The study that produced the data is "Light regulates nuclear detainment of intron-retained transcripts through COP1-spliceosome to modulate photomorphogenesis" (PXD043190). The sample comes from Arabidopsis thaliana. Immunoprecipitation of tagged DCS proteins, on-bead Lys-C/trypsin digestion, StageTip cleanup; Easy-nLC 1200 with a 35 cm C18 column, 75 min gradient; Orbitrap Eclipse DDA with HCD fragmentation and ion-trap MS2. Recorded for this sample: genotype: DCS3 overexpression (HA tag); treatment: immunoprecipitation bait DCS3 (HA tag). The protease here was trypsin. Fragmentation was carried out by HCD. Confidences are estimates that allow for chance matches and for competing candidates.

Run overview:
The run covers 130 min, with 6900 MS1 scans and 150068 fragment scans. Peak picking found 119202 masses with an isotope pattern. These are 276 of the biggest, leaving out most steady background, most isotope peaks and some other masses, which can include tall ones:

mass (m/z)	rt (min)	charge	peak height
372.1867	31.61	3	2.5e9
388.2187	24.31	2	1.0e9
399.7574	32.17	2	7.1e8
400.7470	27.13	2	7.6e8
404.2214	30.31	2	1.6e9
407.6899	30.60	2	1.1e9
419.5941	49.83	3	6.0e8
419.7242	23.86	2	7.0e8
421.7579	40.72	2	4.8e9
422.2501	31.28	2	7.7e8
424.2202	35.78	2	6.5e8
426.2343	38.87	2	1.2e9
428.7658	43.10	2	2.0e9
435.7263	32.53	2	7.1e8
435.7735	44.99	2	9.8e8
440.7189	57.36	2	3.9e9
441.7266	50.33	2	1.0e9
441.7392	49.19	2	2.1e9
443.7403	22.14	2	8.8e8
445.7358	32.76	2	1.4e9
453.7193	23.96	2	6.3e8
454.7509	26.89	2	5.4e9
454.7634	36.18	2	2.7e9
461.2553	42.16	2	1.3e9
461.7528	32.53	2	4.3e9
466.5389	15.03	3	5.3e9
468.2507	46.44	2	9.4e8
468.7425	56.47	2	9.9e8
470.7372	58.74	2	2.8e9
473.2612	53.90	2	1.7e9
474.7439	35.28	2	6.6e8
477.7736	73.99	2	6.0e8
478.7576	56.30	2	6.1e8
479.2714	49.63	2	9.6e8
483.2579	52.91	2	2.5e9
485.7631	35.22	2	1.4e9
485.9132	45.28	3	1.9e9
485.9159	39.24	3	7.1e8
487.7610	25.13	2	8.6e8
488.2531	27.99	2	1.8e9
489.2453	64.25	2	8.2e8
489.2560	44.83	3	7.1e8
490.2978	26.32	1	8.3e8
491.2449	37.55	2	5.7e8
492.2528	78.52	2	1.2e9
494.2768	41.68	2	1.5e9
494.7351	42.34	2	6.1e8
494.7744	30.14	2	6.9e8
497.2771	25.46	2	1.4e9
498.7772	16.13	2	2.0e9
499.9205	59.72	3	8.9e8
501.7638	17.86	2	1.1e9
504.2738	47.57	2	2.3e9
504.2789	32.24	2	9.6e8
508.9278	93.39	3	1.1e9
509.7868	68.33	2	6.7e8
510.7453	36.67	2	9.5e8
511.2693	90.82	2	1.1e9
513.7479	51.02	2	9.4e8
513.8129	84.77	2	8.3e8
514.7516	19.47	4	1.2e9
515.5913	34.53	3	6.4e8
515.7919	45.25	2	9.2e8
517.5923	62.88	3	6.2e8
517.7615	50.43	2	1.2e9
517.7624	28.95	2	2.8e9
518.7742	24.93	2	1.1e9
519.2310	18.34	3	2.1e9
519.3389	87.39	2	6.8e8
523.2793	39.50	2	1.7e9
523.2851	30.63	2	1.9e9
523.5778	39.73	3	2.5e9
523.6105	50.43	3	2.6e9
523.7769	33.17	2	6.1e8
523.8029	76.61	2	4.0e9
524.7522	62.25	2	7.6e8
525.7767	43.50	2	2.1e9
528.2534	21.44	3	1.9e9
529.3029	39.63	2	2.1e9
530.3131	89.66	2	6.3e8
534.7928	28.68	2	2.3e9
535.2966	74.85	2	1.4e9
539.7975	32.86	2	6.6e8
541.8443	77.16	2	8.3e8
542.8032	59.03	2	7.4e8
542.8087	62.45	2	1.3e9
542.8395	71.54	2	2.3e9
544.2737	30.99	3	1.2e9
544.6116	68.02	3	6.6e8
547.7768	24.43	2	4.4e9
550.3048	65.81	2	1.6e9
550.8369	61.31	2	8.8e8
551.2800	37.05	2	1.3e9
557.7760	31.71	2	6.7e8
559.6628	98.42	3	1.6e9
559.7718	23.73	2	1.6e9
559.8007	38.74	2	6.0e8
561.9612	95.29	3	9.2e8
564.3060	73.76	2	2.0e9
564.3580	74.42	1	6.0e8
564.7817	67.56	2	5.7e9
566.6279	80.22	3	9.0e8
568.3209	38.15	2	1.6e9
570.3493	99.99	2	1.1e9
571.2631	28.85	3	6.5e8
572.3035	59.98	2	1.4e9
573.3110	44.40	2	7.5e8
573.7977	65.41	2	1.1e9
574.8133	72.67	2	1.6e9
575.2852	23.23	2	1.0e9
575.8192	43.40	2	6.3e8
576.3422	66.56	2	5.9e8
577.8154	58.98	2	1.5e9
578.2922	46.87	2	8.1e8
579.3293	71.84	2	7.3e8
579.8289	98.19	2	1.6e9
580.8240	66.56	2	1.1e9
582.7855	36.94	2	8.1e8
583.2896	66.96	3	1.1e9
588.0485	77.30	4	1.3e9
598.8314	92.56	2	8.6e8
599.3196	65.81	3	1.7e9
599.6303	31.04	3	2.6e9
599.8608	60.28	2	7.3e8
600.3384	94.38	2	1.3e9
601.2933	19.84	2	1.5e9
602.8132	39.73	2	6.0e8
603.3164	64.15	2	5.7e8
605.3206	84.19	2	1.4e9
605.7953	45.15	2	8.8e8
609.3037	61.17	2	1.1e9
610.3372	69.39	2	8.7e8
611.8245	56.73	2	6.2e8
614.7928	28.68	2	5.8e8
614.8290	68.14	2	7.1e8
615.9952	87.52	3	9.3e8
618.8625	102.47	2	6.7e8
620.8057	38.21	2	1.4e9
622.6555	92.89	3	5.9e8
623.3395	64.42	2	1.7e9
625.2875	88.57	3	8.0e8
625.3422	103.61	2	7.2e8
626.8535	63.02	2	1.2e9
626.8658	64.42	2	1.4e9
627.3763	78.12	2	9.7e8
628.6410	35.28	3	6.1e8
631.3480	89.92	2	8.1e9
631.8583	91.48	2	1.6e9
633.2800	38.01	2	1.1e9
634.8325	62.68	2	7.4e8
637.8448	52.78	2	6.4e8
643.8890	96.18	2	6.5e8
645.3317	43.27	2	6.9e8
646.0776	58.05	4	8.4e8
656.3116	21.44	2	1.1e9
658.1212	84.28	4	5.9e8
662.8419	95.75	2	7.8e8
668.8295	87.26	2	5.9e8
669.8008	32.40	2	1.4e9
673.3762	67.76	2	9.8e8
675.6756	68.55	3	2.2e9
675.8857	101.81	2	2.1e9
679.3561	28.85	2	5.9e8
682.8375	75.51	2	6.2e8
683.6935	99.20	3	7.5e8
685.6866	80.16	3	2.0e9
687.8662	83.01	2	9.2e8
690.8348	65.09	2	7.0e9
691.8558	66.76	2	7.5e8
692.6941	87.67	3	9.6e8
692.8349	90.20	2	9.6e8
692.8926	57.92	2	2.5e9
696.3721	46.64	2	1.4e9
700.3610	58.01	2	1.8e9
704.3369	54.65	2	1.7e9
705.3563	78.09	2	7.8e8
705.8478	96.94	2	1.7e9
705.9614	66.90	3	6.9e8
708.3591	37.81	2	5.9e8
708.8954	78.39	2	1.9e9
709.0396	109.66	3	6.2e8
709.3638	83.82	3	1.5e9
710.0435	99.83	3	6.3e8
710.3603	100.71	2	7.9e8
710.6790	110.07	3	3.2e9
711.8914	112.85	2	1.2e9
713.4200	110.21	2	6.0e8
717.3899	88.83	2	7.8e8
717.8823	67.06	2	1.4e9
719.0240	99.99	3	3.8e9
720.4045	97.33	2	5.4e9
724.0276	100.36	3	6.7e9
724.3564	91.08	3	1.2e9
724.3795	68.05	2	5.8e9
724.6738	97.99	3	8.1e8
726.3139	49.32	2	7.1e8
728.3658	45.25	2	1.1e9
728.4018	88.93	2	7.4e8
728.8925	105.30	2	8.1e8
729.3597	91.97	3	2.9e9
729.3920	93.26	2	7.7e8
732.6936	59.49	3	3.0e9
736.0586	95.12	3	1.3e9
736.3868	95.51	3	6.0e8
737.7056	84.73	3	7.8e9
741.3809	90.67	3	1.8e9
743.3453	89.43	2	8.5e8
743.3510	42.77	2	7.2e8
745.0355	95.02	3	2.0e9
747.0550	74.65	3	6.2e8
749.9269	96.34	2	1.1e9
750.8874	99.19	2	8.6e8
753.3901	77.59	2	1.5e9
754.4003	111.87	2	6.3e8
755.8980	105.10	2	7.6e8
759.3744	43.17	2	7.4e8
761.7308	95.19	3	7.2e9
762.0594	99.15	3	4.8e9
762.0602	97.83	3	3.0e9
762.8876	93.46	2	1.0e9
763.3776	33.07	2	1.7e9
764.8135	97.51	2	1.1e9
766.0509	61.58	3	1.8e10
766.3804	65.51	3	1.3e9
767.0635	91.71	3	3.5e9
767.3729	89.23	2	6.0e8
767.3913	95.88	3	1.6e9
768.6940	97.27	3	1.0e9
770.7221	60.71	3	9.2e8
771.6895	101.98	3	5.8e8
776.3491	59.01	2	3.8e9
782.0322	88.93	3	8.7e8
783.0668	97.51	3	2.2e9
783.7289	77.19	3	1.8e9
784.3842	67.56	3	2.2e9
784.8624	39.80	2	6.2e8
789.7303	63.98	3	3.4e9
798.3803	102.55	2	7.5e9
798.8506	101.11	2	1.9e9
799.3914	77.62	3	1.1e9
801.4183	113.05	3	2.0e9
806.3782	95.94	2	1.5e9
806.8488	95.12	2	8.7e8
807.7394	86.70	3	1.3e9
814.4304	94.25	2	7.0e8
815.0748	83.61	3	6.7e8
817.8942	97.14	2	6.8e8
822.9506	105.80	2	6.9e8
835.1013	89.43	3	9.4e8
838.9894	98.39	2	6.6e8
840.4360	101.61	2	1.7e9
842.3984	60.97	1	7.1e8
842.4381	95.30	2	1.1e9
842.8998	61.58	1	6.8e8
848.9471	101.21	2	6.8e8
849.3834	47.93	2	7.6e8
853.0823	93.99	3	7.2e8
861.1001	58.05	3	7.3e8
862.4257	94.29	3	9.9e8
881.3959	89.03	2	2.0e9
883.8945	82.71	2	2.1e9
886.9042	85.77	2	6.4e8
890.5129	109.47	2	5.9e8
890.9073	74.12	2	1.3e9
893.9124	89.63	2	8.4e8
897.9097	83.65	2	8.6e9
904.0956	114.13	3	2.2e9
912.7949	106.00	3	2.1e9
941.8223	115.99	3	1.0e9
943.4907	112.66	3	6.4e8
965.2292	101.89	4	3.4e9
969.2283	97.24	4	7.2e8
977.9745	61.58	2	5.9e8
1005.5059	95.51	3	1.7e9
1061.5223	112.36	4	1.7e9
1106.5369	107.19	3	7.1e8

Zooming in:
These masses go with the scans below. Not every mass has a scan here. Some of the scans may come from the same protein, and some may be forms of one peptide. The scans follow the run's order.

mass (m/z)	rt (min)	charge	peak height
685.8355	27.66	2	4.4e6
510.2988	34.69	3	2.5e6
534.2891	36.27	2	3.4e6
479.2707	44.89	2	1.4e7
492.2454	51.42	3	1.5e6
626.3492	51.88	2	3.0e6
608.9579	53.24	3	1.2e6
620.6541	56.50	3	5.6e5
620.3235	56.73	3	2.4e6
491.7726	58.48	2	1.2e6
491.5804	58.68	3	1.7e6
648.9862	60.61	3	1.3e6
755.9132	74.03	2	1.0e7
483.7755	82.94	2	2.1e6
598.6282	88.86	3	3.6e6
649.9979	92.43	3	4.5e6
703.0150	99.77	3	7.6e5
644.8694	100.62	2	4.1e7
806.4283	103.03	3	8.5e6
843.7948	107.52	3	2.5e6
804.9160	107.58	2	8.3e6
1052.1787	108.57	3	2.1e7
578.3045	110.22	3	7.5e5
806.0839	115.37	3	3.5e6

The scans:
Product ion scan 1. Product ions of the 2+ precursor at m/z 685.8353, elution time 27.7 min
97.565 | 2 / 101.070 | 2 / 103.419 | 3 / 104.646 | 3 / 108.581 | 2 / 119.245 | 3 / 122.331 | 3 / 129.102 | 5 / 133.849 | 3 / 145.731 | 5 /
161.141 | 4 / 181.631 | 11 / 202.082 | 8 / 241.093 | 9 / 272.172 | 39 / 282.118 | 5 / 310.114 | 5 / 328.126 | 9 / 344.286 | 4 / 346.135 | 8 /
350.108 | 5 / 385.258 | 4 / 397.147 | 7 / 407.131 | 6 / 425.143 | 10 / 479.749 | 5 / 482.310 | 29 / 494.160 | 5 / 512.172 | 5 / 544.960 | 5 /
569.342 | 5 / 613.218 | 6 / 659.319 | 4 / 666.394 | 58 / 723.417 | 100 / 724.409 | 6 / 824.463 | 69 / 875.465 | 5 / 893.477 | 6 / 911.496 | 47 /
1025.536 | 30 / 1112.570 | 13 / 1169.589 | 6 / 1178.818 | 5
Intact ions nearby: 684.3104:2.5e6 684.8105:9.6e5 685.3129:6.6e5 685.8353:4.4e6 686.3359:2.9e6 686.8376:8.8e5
Top candidate: GGSGSNSTGPSPLPR
Chance of being right: 0.99
From: Protein NAP1 (NAP1, Q5S2C4)
Fragment ions:
202.08 b3
241.09 b4-18
272.17 y2
328.13 b5-18
346.14 b5
385.26 y3
482.31 y4
569.34 y5
666.39 y6
723.42 y7
824.46 y8
893.48 y9-18
911.50 y9
1025.54 y10
1112.57 y11
1169.59 y12

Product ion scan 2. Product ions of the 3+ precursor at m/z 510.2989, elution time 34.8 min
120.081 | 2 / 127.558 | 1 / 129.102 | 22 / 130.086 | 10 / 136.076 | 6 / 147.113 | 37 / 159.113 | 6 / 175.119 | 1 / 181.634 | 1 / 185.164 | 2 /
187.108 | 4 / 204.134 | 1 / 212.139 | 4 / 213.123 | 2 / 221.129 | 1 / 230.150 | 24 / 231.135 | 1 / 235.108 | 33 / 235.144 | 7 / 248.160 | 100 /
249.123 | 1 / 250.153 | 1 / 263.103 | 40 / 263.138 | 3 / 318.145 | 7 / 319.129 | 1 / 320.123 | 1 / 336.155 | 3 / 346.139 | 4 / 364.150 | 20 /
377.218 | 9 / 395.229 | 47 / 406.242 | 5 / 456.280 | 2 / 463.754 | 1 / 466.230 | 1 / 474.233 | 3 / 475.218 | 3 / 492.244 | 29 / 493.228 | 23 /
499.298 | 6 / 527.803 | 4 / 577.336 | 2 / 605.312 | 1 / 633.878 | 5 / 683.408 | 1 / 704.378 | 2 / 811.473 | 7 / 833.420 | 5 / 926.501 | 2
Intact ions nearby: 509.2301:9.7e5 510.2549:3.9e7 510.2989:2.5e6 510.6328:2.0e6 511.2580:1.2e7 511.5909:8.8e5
Top candidate: YVLVKDPSKPQVR
Chance of being right: 0.90
From: Eukaryotic translation initiation factor 3 subunit D (TIF3D1, P56820)
Fragment ions:
136.08 imm(Y)
175.12 y1
235.14 a2
250.15 y4^2
263.14 b2
406.24 y7^2
463.75 y8^2
499.30 y4
527.80 y9^2
577.34 y10^2
633.88 y11^2
683.41 y12^2
811.47 y7
926.50 y8

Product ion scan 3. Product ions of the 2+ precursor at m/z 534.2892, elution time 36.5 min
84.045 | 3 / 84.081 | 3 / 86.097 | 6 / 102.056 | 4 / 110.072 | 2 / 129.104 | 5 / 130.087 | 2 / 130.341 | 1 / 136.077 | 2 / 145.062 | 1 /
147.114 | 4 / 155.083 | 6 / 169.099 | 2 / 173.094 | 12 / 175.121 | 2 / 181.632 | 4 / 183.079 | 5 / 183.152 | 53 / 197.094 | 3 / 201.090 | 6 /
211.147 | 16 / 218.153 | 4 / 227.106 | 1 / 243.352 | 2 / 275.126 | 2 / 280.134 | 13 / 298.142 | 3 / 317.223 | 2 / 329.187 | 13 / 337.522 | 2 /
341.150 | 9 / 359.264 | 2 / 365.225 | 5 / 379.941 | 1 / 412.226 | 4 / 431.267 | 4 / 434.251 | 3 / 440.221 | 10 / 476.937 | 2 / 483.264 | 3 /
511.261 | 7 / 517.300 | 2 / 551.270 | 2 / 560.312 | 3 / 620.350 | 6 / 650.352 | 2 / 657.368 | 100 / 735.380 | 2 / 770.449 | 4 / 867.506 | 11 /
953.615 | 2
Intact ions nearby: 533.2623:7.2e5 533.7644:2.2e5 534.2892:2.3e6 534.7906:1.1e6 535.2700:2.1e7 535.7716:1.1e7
Top candidate: EAPIPENVAK
Chance of being right: 0.99
From: SH3 domain-containing protein 3 (SH3P3, Q8L7W0)
Fragment ions:
84.05 imm(E-18)
84.08 imm(K-17)
86.10 imm(L/I)
102.06 a1
129.10 y1-18
130.09 y1-17
147.11 y1
169.10 internal AP
173.09 a2
183.08 b2-18
183.15 internal PI-28
201.09 b2
211.15 internal PI
218.15 y2
227.11 internal PE
280.13 b3-18
298.14 b3
317.22 y3
329.19 y6^2
341.15 internal PEN
431.27 y4
434.25 y8^2
440.22 internal PENV
511.26 internal PENVA
560.31 y5
657.37 y6
770.45 y7
867.51 y8

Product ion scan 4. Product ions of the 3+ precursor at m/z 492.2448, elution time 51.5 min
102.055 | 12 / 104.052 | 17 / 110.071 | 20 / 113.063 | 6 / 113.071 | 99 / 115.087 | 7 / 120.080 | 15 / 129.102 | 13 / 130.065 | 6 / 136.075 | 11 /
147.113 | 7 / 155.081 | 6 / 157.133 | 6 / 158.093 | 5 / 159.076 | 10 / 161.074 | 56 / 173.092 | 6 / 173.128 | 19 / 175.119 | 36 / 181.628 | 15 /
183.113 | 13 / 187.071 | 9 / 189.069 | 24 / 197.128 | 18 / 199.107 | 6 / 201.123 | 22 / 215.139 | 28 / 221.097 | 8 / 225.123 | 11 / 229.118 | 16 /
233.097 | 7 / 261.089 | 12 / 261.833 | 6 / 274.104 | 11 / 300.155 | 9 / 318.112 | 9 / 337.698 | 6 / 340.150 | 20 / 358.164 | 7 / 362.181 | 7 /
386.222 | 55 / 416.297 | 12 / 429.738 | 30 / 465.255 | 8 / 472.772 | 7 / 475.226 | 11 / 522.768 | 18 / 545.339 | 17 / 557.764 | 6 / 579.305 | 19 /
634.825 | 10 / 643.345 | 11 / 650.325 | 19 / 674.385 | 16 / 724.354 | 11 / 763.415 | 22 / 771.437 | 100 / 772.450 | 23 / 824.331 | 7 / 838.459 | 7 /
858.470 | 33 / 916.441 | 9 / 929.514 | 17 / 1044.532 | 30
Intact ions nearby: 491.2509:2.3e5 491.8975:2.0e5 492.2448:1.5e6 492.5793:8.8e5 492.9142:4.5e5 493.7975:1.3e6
Top candidate: GMELDASPEELRK
Chance of being right: 0.99
From: Uncharacterized protein T13M11.5 (T13M11.5, Q9SYA5)
Fragment ions:
102.06 imm(E)
104.05 imm(M)
129.10 y1-18
147.11 y1
159.08 internal AS
161.07 a2
187.07 internal DA
189.07 b2
201.12 internal LD-28
229.12 internal LD
233.10 internal ME-28
261.09 internal ME
274.10 internal DAS
300.16 internal LDA
318.11 b3
337.70 y5^2
340.15 internal ELD-18
358.16 internal ELD
386.22 y6^2
416.30 y3
429.74 y7^2
465.26 y8^2
522.77 y9^2
545.34 y4
634.83 y11-18^2
674.39 y5
771.44 y6
858.47 y7
929.51 y8
1044.53 y9

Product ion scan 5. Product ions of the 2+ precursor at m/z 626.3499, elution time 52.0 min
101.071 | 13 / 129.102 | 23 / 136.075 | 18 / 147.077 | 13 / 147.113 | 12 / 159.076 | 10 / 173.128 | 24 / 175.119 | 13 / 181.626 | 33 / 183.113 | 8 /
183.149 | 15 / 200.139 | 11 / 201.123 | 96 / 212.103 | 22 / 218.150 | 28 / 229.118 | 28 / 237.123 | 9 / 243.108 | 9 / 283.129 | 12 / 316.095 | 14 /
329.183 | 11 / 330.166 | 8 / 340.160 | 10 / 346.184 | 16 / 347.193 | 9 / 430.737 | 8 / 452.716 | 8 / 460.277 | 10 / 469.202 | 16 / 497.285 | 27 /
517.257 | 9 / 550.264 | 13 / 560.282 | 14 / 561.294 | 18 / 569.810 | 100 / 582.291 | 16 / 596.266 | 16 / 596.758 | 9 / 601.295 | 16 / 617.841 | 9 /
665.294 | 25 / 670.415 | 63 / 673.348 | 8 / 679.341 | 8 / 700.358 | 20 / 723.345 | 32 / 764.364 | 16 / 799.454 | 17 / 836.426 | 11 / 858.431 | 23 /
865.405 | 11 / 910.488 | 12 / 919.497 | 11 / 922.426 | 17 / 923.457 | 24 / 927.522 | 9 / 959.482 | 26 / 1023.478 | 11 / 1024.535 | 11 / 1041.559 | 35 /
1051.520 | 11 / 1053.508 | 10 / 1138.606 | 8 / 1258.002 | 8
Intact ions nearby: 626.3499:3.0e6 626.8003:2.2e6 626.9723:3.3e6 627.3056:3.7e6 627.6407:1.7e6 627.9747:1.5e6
Top candidate: LPNQEPILEAK
Chance of being right: 0.99
From: Acyl-acyl carrier protein thioesterase ATL1, chloroplastic (ALT1, Q9C7I5) (or a close relative)
Fragment ions:
101.07 imm(Q)
129.10 y1-18
147.11 y1
183.15 a2
200.14 y2-18
201.12 y2-17
212.10 internal PN
218.15 y2
243.11 internal NQ
329.18 y3-18
330.17 y3-17
340.16 internal PNQ
347.19 y3
460.28 y4
469.20 internal PNQE
561.29 y10-17^2
569.81 y10^2
582.29 b5
617.84 precursor-17^2
670.42 y6
679.34 b6
799.45 y7
910.49 y8-17
927.52 y8
1024.54 y9-17
1041.56 y9
1138.61 y10

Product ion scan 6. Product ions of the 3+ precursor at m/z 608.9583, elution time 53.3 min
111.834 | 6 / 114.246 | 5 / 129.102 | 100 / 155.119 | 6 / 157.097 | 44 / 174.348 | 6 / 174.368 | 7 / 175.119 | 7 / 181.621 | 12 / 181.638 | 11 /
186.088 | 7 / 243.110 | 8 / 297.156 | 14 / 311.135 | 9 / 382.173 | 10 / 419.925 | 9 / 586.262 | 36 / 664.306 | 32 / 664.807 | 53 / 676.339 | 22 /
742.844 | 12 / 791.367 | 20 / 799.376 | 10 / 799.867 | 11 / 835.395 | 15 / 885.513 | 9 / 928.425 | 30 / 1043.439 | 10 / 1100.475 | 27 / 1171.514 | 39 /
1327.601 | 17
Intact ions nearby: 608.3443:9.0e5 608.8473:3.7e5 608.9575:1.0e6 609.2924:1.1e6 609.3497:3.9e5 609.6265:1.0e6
Top candidate: GVANGVGVAGDHDSEWVR
Chance of being right: 0.99
From: Protein NAP1 (NAP1, Q5S2C4)
Fragment ions:
129.10 a2
157.10 b2
175.12 y1
186.09 internal AN
243.11 internal ANG
382.17 b5-17
586.26 y10^2
664.31 y12^2
676.34 y5
791.37 y6
799.38 y15^2
928.43 y7
1100.48 y9
1171.51 y10
1327.60 y12

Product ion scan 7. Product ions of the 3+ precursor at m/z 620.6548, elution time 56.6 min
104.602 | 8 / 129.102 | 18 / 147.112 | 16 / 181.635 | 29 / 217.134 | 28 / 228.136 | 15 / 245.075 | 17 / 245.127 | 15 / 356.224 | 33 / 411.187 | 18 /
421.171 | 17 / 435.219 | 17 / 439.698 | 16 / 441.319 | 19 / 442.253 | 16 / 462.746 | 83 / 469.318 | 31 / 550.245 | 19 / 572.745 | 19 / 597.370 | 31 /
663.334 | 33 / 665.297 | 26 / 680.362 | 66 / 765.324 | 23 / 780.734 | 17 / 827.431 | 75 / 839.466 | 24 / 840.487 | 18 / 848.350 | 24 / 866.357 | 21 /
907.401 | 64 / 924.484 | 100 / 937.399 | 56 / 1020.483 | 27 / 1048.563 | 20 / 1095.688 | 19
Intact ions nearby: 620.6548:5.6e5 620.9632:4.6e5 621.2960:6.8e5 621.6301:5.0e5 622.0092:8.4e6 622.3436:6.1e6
Top candidate: KGAVLQNQLDELDNSSK with an M+1 precursor
Chance of being right: 0.99
From: Uncharacterized protein T13M11.5 (T13M11.5, Q9SYA5)
Fragment ions:
129.10 y1-18
147.11 y1
228.14 internal GAV
356.22 b4
435.22 y4
441.32 a5
469.32 b5
550.25 y5
597.37 b6
663.33 y6
839.47 b8
907.40 y8
1020.48 y9

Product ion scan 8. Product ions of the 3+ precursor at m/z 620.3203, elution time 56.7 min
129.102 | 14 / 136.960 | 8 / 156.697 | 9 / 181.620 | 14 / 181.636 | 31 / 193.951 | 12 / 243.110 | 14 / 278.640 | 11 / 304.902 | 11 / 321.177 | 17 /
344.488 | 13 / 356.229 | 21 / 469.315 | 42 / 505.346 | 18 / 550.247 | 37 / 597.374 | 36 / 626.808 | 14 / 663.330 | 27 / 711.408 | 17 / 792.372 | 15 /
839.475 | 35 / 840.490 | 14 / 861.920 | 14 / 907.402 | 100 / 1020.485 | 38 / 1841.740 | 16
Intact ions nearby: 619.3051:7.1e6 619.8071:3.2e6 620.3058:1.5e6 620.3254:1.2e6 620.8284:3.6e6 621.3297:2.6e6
Top candidate: KGAVLQNQLDELDNSSK
Chance of being right: 0.99
From: Uncharacterized protein T13M11.5 (T13M11.5, Q9SYA5)
Fragment ions:
129.10 y1-18
243.11 internal QN
321.18 y3
356.23 b4
469.32 b5
550.25 y5
597.37 b6
663.33 y6
711.41 b7
792.37 y7
839.48 b8
907.40 y8
1020.49 y9

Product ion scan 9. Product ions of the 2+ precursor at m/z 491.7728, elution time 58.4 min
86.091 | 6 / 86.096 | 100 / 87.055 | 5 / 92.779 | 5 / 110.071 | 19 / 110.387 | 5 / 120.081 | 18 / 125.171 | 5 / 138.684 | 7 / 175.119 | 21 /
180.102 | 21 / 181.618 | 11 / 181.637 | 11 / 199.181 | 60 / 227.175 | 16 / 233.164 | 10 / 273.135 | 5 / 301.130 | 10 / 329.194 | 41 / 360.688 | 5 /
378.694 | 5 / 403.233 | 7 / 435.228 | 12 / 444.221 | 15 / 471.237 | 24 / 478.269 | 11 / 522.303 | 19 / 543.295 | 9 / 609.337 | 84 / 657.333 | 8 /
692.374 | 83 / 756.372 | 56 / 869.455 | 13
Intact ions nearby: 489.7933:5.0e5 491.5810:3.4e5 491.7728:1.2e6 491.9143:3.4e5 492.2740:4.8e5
Top candidate: LLM(+15.99)SSFIR
Chance of being right: 0.98
From: Protein CHAPERONE-LIKE PROTEIN OF POR1, chloroplastic (CPP1, Q9FN50)
Fragment ions:
86.10 imm(L/I)
120.08 imm(F)
175.12 y1
199.18 a2
227.18 b2
378.69 y6^2
403.23 y7-64^2
435.23 y7^2
522.30 y4
609.34 y5
692.37 y6-64
756.37 y6
869.46 y7
Probable second peptide in the scan: HYLGPFTNVDGPR (3+), giving b2 301.13, y3 329.19, y4 444.22, b4 471.24, y6 657.33

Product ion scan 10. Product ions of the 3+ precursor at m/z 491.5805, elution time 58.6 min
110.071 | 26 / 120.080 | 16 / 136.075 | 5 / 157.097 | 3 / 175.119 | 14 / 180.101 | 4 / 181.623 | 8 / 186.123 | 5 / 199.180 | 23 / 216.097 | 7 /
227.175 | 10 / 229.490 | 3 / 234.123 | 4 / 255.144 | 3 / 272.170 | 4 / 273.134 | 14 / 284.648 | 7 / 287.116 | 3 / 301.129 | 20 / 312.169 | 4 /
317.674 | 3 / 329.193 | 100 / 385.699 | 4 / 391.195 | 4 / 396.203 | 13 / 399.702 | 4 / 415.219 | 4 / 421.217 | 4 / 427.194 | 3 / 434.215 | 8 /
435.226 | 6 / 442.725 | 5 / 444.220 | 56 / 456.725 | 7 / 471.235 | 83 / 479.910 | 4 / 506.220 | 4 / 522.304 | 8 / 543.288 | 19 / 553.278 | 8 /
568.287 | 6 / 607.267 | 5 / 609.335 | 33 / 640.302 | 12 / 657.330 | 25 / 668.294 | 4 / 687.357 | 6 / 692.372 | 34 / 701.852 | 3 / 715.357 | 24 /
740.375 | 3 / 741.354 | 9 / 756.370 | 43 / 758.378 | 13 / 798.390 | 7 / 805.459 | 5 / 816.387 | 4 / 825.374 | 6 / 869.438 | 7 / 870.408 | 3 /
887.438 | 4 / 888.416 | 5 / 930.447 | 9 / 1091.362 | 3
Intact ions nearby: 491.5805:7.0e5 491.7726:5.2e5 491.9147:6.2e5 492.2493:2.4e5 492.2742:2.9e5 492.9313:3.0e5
Top candidate: HYLGPFTNVDGPR
Chance of being right: 0.99
From: 3-oxo-Delta(4,5)-steroid 5-beta-reductase (VEP1, Q9STX2)
Fragment ions:
110.07 imm(H)
120.08 imm(F)
136.08 imm(Y)
175.12 y1
216.10 internal TN
255.14 y2-17
272.17 y2
273.13 a2
284.65 b5^2
301.13 b2
312.17 y3-17
329.19 y3
396.20 b3-18
399.70 b7-18^2
427.19 y4-17
444.22 y4
456.73 b8-18^2
471.24 b4
543.29 y5
568.29 b5
640.30 y6-17
657.33 y6
687.36 a6
715.36 b6
740.38 y7-18
741.35 y7-17
758.38 y7
798.39 b7-18
887.44 y8-18
888.42 y8-17
930.45 b8

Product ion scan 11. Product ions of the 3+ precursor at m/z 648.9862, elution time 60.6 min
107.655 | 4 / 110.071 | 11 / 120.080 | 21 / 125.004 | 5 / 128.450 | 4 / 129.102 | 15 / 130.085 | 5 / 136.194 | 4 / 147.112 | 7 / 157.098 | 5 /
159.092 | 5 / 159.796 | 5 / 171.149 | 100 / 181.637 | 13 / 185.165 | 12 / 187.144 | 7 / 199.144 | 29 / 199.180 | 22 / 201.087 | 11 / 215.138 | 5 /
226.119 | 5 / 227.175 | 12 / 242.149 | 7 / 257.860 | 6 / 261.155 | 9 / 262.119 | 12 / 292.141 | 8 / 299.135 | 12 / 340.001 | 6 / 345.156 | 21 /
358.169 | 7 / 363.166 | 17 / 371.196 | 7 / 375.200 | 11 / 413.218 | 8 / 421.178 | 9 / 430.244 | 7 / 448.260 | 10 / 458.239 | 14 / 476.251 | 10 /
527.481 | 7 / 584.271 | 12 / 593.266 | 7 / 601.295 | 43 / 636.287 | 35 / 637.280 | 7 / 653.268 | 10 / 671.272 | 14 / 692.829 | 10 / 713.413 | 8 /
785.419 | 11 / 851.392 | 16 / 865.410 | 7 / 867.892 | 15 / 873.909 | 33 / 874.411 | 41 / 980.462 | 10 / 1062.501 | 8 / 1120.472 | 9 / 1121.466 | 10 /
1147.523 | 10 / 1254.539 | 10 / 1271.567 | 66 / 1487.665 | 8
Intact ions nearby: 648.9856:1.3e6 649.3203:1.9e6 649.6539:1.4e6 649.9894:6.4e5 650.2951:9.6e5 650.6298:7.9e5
Top candidate: VVGGFTLPGHESYPENNK
Chance of being right: 0.90
From: Protein NAP1 (NAP1, Q5S2C4)
Fragment ions:
110.07 imm(H)
120.08 imm(F)
129.10 y1-18
130.09 y1-17
147.11 y1
157.10 internal VG
171.15 a2
187.14 internal TL-28
199.14 b2
215.14 internal TL
261.16 y2
262.12 internal GGF
292.14 internal PGH
358.17 y3-17
363.17 internal GGFT
375.20 y3
584.27 y5-17
601.30 y5
636.29 y11^2
692.83 y12^2
851.39 y7
873.91 y16^2
874.41 y16^2 13C
1254.54 y11-17
1271.57 y11

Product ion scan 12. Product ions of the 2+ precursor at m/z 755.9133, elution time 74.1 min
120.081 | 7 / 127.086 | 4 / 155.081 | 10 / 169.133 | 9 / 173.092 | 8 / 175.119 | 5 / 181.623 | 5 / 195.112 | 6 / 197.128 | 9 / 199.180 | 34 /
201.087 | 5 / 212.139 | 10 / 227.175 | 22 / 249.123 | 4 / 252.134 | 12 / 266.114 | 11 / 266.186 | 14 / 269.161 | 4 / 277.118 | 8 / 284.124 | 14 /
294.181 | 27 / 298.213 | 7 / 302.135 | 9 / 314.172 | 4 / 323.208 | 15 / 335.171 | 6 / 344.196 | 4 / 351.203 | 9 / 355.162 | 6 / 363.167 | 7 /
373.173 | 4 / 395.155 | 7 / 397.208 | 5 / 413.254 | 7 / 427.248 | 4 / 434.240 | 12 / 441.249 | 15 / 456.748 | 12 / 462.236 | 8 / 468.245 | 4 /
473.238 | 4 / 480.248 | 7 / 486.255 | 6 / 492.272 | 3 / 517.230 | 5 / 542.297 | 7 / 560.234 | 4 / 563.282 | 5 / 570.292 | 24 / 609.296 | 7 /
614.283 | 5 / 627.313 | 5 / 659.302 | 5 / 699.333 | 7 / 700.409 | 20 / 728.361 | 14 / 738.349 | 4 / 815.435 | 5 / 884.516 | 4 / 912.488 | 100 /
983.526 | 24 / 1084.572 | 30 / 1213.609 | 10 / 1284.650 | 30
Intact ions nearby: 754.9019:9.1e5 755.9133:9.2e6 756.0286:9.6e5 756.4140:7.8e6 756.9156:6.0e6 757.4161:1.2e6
Top candidate: no peptide assigned

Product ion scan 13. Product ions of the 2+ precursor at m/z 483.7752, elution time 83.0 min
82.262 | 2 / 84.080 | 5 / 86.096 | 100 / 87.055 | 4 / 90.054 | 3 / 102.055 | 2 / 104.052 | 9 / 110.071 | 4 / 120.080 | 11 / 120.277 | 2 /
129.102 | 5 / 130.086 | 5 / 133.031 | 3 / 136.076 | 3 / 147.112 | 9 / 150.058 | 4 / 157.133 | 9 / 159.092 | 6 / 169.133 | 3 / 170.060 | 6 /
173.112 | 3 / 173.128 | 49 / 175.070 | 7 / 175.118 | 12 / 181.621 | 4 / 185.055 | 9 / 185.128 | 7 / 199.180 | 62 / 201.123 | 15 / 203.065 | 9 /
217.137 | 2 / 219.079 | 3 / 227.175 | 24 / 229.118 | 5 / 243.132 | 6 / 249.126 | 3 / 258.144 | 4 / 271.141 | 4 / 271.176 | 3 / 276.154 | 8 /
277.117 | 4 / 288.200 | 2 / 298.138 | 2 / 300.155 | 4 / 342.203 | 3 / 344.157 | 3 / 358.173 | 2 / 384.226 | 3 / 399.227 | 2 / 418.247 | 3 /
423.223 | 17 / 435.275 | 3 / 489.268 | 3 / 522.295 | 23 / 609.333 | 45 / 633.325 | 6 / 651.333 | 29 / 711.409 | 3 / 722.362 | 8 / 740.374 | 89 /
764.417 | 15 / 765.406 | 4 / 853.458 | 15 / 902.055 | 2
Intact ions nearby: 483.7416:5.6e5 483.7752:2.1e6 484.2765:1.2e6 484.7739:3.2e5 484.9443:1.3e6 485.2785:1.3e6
Against scan 9, the neutral mass is about 16.00 Da lighter. Recurring here: scan 9's b2, y1 and y5. Shifted by that mass: that scan's y6 to 740.37, y7 to 853.46.
Top candidate: LLMSSFIR
Chance of being right: 0.99
From: Protein CHAPERONE-LIKE PROTEIN OF POR1, chloroplastic (CPP1, Q9FN50)
Fragment ions:
86.10 imm(L/I)
104.05 imm(M)
120.08 imm(F)
175.07 internal SS
175.12 y1
199.18 a2
219.08 internal MS
227.18 b2
271.18 y2-17
288.20 y2
418.25 y3-17
609.33 y5
722.36 y6-18
740.37 y6
853.46 y7

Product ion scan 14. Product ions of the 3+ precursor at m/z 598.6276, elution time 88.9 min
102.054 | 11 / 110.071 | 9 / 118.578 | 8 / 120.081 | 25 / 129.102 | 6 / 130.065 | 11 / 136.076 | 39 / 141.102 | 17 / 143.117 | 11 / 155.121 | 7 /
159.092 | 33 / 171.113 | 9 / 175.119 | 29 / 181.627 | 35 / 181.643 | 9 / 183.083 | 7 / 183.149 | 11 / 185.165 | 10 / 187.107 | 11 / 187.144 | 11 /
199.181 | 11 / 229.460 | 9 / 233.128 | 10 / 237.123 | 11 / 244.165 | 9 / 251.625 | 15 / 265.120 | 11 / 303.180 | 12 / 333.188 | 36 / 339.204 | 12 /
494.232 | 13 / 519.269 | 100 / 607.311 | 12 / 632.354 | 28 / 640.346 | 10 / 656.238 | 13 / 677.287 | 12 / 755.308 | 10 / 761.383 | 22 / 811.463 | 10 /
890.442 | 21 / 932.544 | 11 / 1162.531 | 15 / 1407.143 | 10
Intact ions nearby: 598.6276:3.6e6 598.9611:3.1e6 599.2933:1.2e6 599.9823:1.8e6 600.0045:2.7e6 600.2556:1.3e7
Top candidate: LGVSPYASEEEIWASR
Chance of being right: 0.90
From: Protein CHAPERONE-LIKE PROTEIN OF POR1, chloroplastic (CPP1, Q9FN50)
Fragment ions:
102.05 imm(E)
136.08 imm(Y)
143.12 a2
159.09 imm(W)
171.11 b2
175.12 y1
187.11 internal VS
251.63 y4-17^2
333.19 y3
339.20 b4-18
519.27 y4
632.35 y5
890.44 y7
1162.53 b11

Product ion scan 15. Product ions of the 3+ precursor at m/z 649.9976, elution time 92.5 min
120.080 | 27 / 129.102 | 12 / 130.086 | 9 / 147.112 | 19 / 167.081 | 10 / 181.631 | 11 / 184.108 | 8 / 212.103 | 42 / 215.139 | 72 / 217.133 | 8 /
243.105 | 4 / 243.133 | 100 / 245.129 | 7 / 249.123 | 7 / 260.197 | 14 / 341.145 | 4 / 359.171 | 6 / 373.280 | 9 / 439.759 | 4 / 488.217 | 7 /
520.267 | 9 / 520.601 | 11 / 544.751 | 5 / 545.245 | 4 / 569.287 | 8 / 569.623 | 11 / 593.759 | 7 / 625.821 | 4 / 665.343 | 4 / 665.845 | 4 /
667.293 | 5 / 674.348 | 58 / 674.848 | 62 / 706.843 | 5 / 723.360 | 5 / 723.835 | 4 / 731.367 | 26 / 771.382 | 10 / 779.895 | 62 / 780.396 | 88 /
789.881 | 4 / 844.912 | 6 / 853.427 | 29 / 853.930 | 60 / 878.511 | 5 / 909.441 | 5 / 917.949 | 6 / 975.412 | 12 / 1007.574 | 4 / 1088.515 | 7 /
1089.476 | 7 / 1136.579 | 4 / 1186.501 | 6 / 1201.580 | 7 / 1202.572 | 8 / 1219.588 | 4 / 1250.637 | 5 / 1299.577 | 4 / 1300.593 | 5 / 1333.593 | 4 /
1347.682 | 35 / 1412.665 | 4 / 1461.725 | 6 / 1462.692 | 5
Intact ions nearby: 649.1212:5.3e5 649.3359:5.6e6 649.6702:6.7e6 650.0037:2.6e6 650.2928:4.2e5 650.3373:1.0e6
Top candidate: IEFPNPNEESRFDILK
Chance of being right: 0.99
From: hypothetical protein (AT9943_LOCUS19623, A0A7G2FBV7) (or a close relative)
Fragment ions:
120.08 imm(F)
129.10 y1-18
130.09 y1-17
147.11 y1
184.11 internal PN-28
212.10 internal PN
215.14 a2
217.13 internal FP-28
243.13 b2
245.13 internal FP
260.20 y2
341.15 internal PNE
359.17 internal FPN
373.28 y3
439.76 y7^2
520.27 y13^3
520.60 y13^3 13C
569.29 y14^3
569.62 y14^3 13C
625.82 y10^2
665.34 y11-18^2
665.85 y11-18^2 13C
674.35 y11^2
674.85 y11^2 13C
731.37 y12^2
771.38 y13-17^2
779.90 y13^2
780.40 y13^2 13C
853.43 y14^2
878.51 y7
909.44 y15-17^2
917.95 y15^2
1136.58 y9
1250.64 y10
1347.68 y11
1461.73 y12

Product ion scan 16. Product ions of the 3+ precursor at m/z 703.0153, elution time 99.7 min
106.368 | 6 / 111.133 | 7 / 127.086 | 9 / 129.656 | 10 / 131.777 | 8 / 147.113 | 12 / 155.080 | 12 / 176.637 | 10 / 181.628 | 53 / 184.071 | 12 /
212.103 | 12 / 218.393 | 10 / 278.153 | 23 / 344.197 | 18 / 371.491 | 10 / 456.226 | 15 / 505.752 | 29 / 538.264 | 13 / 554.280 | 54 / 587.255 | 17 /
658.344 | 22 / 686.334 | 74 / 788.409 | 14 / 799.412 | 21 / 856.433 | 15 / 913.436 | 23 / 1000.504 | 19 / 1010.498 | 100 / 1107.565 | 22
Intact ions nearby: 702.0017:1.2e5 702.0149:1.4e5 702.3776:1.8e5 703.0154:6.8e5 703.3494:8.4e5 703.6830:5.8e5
Top candidate: MPNPFVIGSGPPGTNYTVMK
Chance of being right: 0.90
From: Dihydropyrimidine dehydrogenase (NADP(+)), chloroplastic (PYD1, Q9LVI9)
Fragment ions:
127.09 internal GP-28
147.11 y1
155.08 internal GP
212.10 internal PN
278.15 y2
344.20 internal PFV
456.23 internal PNPF
505.75 y9^2
554.28 y10^2
587.26 b5
686.33 b6
799.41 b7
856.43 b8
913.44 y8
1000.50 b10
1010.50 y9
1107.57 y10

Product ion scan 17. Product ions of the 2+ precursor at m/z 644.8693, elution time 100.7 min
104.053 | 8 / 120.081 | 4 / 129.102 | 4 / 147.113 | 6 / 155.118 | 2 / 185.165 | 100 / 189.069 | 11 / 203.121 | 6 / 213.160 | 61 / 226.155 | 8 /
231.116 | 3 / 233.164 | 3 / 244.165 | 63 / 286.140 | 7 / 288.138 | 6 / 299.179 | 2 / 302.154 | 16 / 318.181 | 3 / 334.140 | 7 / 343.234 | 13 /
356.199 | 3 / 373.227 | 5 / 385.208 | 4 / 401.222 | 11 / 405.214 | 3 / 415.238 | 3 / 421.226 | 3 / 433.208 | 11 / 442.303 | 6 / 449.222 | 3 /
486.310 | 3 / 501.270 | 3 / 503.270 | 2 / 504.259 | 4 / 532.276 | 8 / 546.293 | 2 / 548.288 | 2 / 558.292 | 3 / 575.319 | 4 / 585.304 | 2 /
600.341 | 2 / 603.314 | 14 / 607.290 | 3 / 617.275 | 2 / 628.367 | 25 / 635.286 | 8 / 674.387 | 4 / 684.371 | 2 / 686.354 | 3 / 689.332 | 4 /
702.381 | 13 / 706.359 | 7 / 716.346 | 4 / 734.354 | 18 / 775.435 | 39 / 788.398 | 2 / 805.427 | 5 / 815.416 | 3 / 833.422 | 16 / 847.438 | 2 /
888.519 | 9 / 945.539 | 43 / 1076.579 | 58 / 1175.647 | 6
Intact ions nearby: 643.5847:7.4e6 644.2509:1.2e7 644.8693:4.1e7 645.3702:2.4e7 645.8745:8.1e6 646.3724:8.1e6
Top candidate: IVMGLFGEVVPK
Chance of being right: 0.99
From: Peptidyl-prolyl cis-trans isomerase CYP20-3, chloroplastic (CYP20-3, P34791)
Fragment ions:
104.05 imm(M)
120.08 imm(F)
129.10 y1-18
147.11 y1
185.17 a2
189.07 internal MG
203.12 internal VM-28
213.16 b2
226.16 y2-18
231.12 internal VM
244.17 y2
286.14 internal GEV
288.14 internal VMG
302.15 internal MGL
318.18 internal GLF
334.14 internal FGE
343.23 y3
373.23 a4
385.21 internal GEVV
401.22 b4
433.21 internal FGEV
442.30 y4
449.22 internal MGLF
628.37 y6
775.44 y7
847.44 b8
888.52 y8
945.54 y9
1076.58 y10
1175.65 y11

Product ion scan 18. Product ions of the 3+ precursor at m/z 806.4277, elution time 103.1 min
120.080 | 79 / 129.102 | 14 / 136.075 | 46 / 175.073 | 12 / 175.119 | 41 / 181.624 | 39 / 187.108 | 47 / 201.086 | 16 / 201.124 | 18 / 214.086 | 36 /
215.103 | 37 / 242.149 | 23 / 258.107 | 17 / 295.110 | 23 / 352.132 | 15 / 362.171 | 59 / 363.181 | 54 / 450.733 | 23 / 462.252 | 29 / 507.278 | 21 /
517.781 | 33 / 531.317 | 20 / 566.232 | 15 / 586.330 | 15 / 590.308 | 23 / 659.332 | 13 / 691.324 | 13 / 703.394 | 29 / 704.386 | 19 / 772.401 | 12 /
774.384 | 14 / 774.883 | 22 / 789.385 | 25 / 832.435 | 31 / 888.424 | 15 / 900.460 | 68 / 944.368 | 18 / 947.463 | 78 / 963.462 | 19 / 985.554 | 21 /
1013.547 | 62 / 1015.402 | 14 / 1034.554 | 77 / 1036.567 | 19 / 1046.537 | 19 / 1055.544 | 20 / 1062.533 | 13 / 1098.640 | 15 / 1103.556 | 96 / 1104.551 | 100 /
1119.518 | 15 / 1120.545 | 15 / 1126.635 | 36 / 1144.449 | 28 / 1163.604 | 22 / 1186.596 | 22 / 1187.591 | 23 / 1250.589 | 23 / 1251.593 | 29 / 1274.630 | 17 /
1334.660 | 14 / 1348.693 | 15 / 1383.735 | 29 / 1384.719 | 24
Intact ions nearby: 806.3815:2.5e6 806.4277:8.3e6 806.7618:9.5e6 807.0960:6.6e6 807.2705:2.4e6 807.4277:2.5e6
Top candidate: MLREELQLLQEPGSYVGEVVK
Chance of being right: 0.90
From: hypothetical protein (AT9943_LOCUS19623, A0A7G2FBV7) (or a close relative)
Fragment ions:
129.10 y1-18
136.08 imm(Y)
201.12 b3^2
450.73 b7^2
507.28 b8^2
517.78 y10^2
531.32 y5
772.40 b6
900.46 b7
985.55 a8
1013.55 b8
1034.55 y10
1098.64 a9
1126.64 b9
1163.60 y11
1274.63 y12-17
1383.74 b11

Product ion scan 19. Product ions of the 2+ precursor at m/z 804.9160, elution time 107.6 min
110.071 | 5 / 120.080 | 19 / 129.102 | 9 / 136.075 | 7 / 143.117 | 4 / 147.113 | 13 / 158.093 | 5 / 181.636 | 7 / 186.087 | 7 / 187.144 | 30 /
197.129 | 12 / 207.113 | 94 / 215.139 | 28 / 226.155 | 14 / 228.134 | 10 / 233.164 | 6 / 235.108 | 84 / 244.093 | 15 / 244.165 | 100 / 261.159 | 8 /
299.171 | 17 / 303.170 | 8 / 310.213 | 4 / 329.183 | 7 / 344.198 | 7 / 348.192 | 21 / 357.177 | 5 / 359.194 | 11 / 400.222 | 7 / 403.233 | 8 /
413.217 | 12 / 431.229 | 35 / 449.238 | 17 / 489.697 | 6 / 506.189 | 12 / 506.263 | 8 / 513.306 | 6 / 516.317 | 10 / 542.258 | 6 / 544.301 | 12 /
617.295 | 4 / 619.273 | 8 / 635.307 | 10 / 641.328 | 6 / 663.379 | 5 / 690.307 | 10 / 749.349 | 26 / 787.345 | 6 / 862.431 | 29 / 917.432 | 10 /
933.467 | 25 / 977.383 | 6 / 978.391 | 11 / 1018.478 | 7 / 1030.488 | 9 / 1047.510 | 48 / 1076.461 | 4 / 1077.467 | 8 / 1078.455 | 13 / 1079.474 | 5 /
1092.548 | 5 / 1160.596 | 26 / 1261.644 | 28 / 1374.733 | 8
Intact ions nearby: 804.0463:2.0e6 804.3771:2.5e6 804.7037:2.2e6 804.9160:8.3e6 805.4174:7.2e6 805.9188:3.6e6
Top candidate: SFLTLNALNEFDPK
Chance of being right: 0.99
From: Eukaryotic translation initiation factor 3 subunit D (TIF3D1, P56820)
Fragment ions:
120.08 imm(F)
129.10 y1-18
147.11 y1
158.09 internal NA-28
186.09 internal NA
187.14 internal LT-28
197.13 internal LT-18
207.11 a2
215.14 internal LT
226.16 y2-18
228.13 internal LN
233.16 internal FL-28
235.11 b2
244.09 internal NE
244.17 y2
261.16 internal FL
299.17 internal LNA
329.18 internal TLN
348.19 b3
357.18 internal LNE
359.19 y3
400.22 internal TLNA
413.22 internal NALN
431.23 b4-18
449.24 b4
506.19 internal NEFD
506.26 y4
617.30 y5-18
635.31 y5
749.35 y6
862.43 y7
933.47 y8
1030.49 y9-17
1047.51 y9
1160.60 y10
1261.64 y11
1374.73 y12

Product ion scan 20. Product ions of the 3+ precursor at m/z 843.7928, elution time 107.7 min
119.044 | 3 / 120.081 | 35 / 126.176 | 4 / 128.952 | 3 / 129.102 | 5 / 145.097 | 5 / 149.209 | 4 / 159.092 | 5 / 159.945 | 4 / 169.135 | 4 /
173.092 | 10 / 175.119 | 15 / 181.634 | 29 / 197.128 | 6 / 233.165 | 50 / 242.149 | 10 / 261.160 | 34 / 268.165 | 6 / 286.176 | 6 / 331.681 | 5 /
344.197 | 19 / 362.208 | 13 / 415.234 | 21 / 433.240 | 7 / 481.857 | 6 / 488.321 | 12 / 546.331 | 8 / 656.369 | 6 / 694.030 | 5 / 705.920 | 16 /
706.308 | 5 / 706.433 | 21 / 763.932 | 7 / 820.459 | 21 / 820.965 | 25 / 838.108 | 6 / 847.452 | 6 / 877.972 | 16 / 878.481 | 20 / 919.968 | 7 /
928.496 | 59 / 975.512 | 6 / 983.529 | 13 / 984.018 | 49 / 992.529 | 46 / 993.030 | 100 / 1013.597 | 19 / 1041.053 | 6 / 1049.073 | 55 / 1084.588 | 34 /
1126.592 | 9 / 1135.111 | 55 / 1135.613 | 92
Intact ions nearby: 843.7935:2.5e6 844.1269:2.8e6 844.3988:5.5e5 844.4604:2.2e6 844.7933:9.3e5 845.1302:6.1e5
Top candidate: FLTALQTDNDLQRPSVLESLIR
Chance of being right: 0.99
From: Protein NAP1 (NAP1, Q5S2C4)
Fragment ions:
120.08 imm(F)
145.10 internal TA-28
173.09 internal TA
175.12 y1
233.17 a2
242.15 internal LQ
261.16 b2
268.17 internal LTA-18
286.18 internal LTA
344.20 b3-18
362.21 b3
415.23 b4-18
433.24 b4
488.32 y4
546.33 b5
656.37 b6-18
705.92 y12^2
820.46 y14^2
820.97 y14^2 13C
838.11 precursor-17^3
877.97 y15^2
878.48 y15^2 13C
928.50 y16^2
983.53 y17-18^2
984.02 y17-17^2
992.53 y17^2
993.03 y17^2 13C
1013.60 y9
1049.07 y18^2
1084.59 y19^2
1126.59 y20-17^2
1135.11 y20^2
1135.61 y20^2 13C

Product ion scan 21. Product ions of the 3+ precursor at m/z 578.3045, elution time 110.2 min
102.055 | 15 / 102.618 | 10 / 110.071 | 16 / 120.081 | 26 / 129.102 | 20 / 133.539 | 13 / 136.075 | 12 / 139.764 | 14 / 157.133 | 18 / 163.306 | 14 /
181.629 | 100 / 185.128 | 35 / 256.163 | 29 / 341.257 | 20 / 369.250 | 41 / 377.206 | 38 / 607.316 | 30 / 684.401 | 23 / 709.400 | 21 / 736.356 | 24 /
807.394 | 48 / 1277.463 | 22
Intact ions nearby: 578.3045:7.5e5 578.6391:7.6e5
Top candidate: IAAILSDIEAEMVTEK
Chance of being right: 0.99
From: SH3 domain-containing protein 3 (SH3P3, Q8L7W0)
Fragment ions:
102.06 imm(E)
129.10 y1-18
157.13 a2
185.13 b2
256.16 b3
341.26 a4
369.25 b4
377.21 y3
607.32 y5
684.40 b7
736.36 y6
807.39 y7

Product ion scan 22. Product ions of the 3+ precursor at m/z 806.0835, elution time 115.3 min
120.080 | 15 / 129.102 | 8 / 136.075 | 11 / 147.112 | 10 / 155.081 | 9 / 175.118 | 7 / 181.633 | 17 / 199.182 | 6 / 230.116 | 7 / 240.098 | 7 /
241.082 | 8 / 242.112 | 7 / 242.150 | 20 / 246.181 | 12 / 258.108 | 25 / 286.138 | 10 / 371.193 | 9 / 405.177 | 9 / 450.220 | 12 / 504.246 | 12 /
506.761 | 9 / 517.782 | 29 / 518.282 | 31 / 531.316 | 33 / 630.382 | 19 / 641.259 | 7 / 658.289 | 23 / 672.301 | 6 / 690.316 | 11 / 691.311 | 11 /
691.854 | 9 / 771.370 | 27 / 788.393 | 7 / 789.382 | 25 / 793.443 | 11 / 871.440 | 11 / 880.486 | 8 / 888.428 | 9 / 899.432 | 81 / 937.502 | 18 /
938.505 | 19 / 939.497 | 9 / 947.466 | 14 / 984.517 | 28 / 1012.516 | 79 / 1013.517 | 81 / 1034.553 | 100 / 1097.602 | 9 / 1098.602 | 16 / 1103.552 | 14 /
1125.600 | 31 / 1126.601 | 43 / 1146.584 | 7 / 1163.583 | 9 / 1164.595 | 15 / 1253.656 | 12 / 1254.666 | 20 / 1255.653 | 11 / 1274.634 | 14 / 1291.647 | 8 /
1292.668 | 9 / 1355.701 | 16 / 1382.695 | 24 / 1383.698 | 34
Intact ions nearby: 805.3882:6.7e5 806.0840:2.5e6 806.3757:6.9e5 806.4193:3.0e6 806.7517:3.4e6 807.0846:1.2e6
Top candidate: no confident match

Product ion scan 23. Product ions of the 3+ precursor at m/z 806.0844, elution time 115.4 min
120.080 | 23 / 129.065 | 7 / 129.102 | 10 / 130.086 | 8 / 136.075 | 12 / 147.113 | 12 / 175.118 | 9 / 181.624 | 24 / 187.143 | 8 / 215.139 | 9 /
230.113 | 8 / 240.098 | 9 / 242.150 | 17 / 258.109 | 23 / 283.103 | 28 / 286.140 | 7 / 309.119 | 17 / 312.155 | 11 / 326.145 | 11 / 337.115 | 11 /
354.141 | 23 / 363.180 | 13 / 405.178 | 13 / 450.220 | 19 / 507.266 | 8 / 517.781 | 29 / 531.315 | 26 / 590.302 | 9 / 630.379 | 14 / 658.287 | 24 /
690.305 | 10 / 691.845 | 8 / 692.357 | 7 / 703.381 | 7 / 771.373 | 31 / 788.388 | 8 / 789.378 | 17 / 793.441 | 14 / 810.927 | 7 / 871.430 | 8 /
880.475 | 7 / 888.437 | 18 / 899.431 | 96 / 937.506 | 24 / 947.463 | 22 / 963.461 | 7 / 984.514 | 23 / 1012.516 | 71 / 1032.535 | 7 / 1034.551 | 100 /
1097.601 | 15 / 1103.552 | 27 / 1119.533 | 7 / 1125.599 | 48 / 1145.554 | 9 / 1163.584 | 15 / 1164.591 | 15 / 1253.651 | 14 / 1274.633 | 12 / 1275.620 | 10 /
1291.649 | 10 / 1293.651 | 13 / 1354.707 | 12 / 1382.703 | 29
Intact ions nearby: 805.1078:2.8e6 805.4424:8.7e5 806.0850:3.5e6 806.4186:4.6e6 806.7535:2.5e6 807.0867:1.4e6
Top candidate: no confident match

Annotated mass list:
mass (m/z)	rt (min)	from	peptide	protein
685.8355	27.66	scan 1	GGSGSNSTGPSPLPR	NAP1
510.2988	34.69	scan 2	YVLVKDPSKPQVR	TIF3D1
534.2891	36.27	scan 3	EAPIPENVAK	SH3P3
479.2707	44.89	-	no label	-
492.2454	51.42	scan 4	GMELDASPEELRK	T13M11.5
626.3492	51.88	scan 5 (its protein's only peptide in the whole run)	LPNQEPILEAK	ALT1 (or a close relative) (rests on one peptide)
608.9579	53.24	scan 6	GVANGVGVAGDHDSEWVR	NAP1
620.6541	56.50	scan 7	KGAVLQNQLDELDNSSK with an M+1 precursor	T13M11.5
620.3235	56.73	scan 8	KGAVLQNQLDELDNSSK	T13M11.5
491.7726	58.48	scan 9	LLM(+15.99)SSFIR	CPP1
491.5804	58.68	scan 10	HYLGPFTNVDGPR	VEP1
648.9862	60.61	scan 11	VVGGFTLPGHESYPENNK	NAP1
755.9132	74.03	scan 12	no label	-
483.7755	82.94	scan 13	LLMSSFIR	CPP1
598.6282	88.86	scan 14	LGVSPYASEEEIWASR	CPP1
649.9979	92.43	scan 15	IEFPNPNEESRFDILK	hypothetical protein (A0A7G2FBV7) (or a close relative)
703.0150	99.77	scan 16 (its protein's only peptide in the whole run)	MPNPFVIGSGPPGTNYTVMK	PYD1 (rests on one peptide)
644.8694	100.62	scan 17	IVMGLFGEVVPK	CYP20-3
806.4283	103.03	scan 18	MLREELQLLQEPGSYVGEVVK	hypothetical protein (A0A7G2FBV7) (or a close relative)
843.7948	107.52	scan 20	FLTALQTDNDLQRPSVLESLIR	NAP1
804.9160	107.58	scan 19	SFLTLNALNEFDPK	TIF3D1
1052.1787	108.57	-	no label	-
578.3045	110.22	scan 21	IAAILSDIEAEMVTEK	SH3P3
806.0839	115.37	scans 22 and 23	no label	-

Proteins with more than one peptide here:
- Scans 1, 6, 11 and 20: 4 peptides of Protein NAP1 (NAP1, Q5S2C4). These scans cover residues 792-809, 859-880, 1110-1127 and 1396-1410 of its 1425 residues.
- Scans 2 and 19: 2 peptides of Eukaryotic translation initiation factor 3 subunit D (TIF3D1, P56820). These scans cover residues 409-422 and 525-537 of its 591 residues.
- Scans 3 and 21: 2 peptides of SH3 domain-containing protein 3 (SH3P3, Q8L7W0). These scans cover residues 183-192 and 247-262 of its 351 residues.
- Scans 4, 7 and 8: 2 peptides of Uncharacterized protein T13M11.5 (T13M11.5, Q9SYA5). These scans cover residues 162-174 and 540-556 of its 1188 residues.
- Scans 9, 13 and 14: 2 peptides of Protein CHAPERONE-LIKE PROTEIN OF POR1, chloroplastic (CPP1, Q9FN50). These scans cover residues 73-88 and 112-119 of its 258 residues.
- Scans 15 and 18: 2 peptides of hypothetical protein (AT9943_LOCUS19623, A0A7G2FBV7). These scans cover residues 70-90 and 307-322 of its 620 residues. Each could also come from a close relative.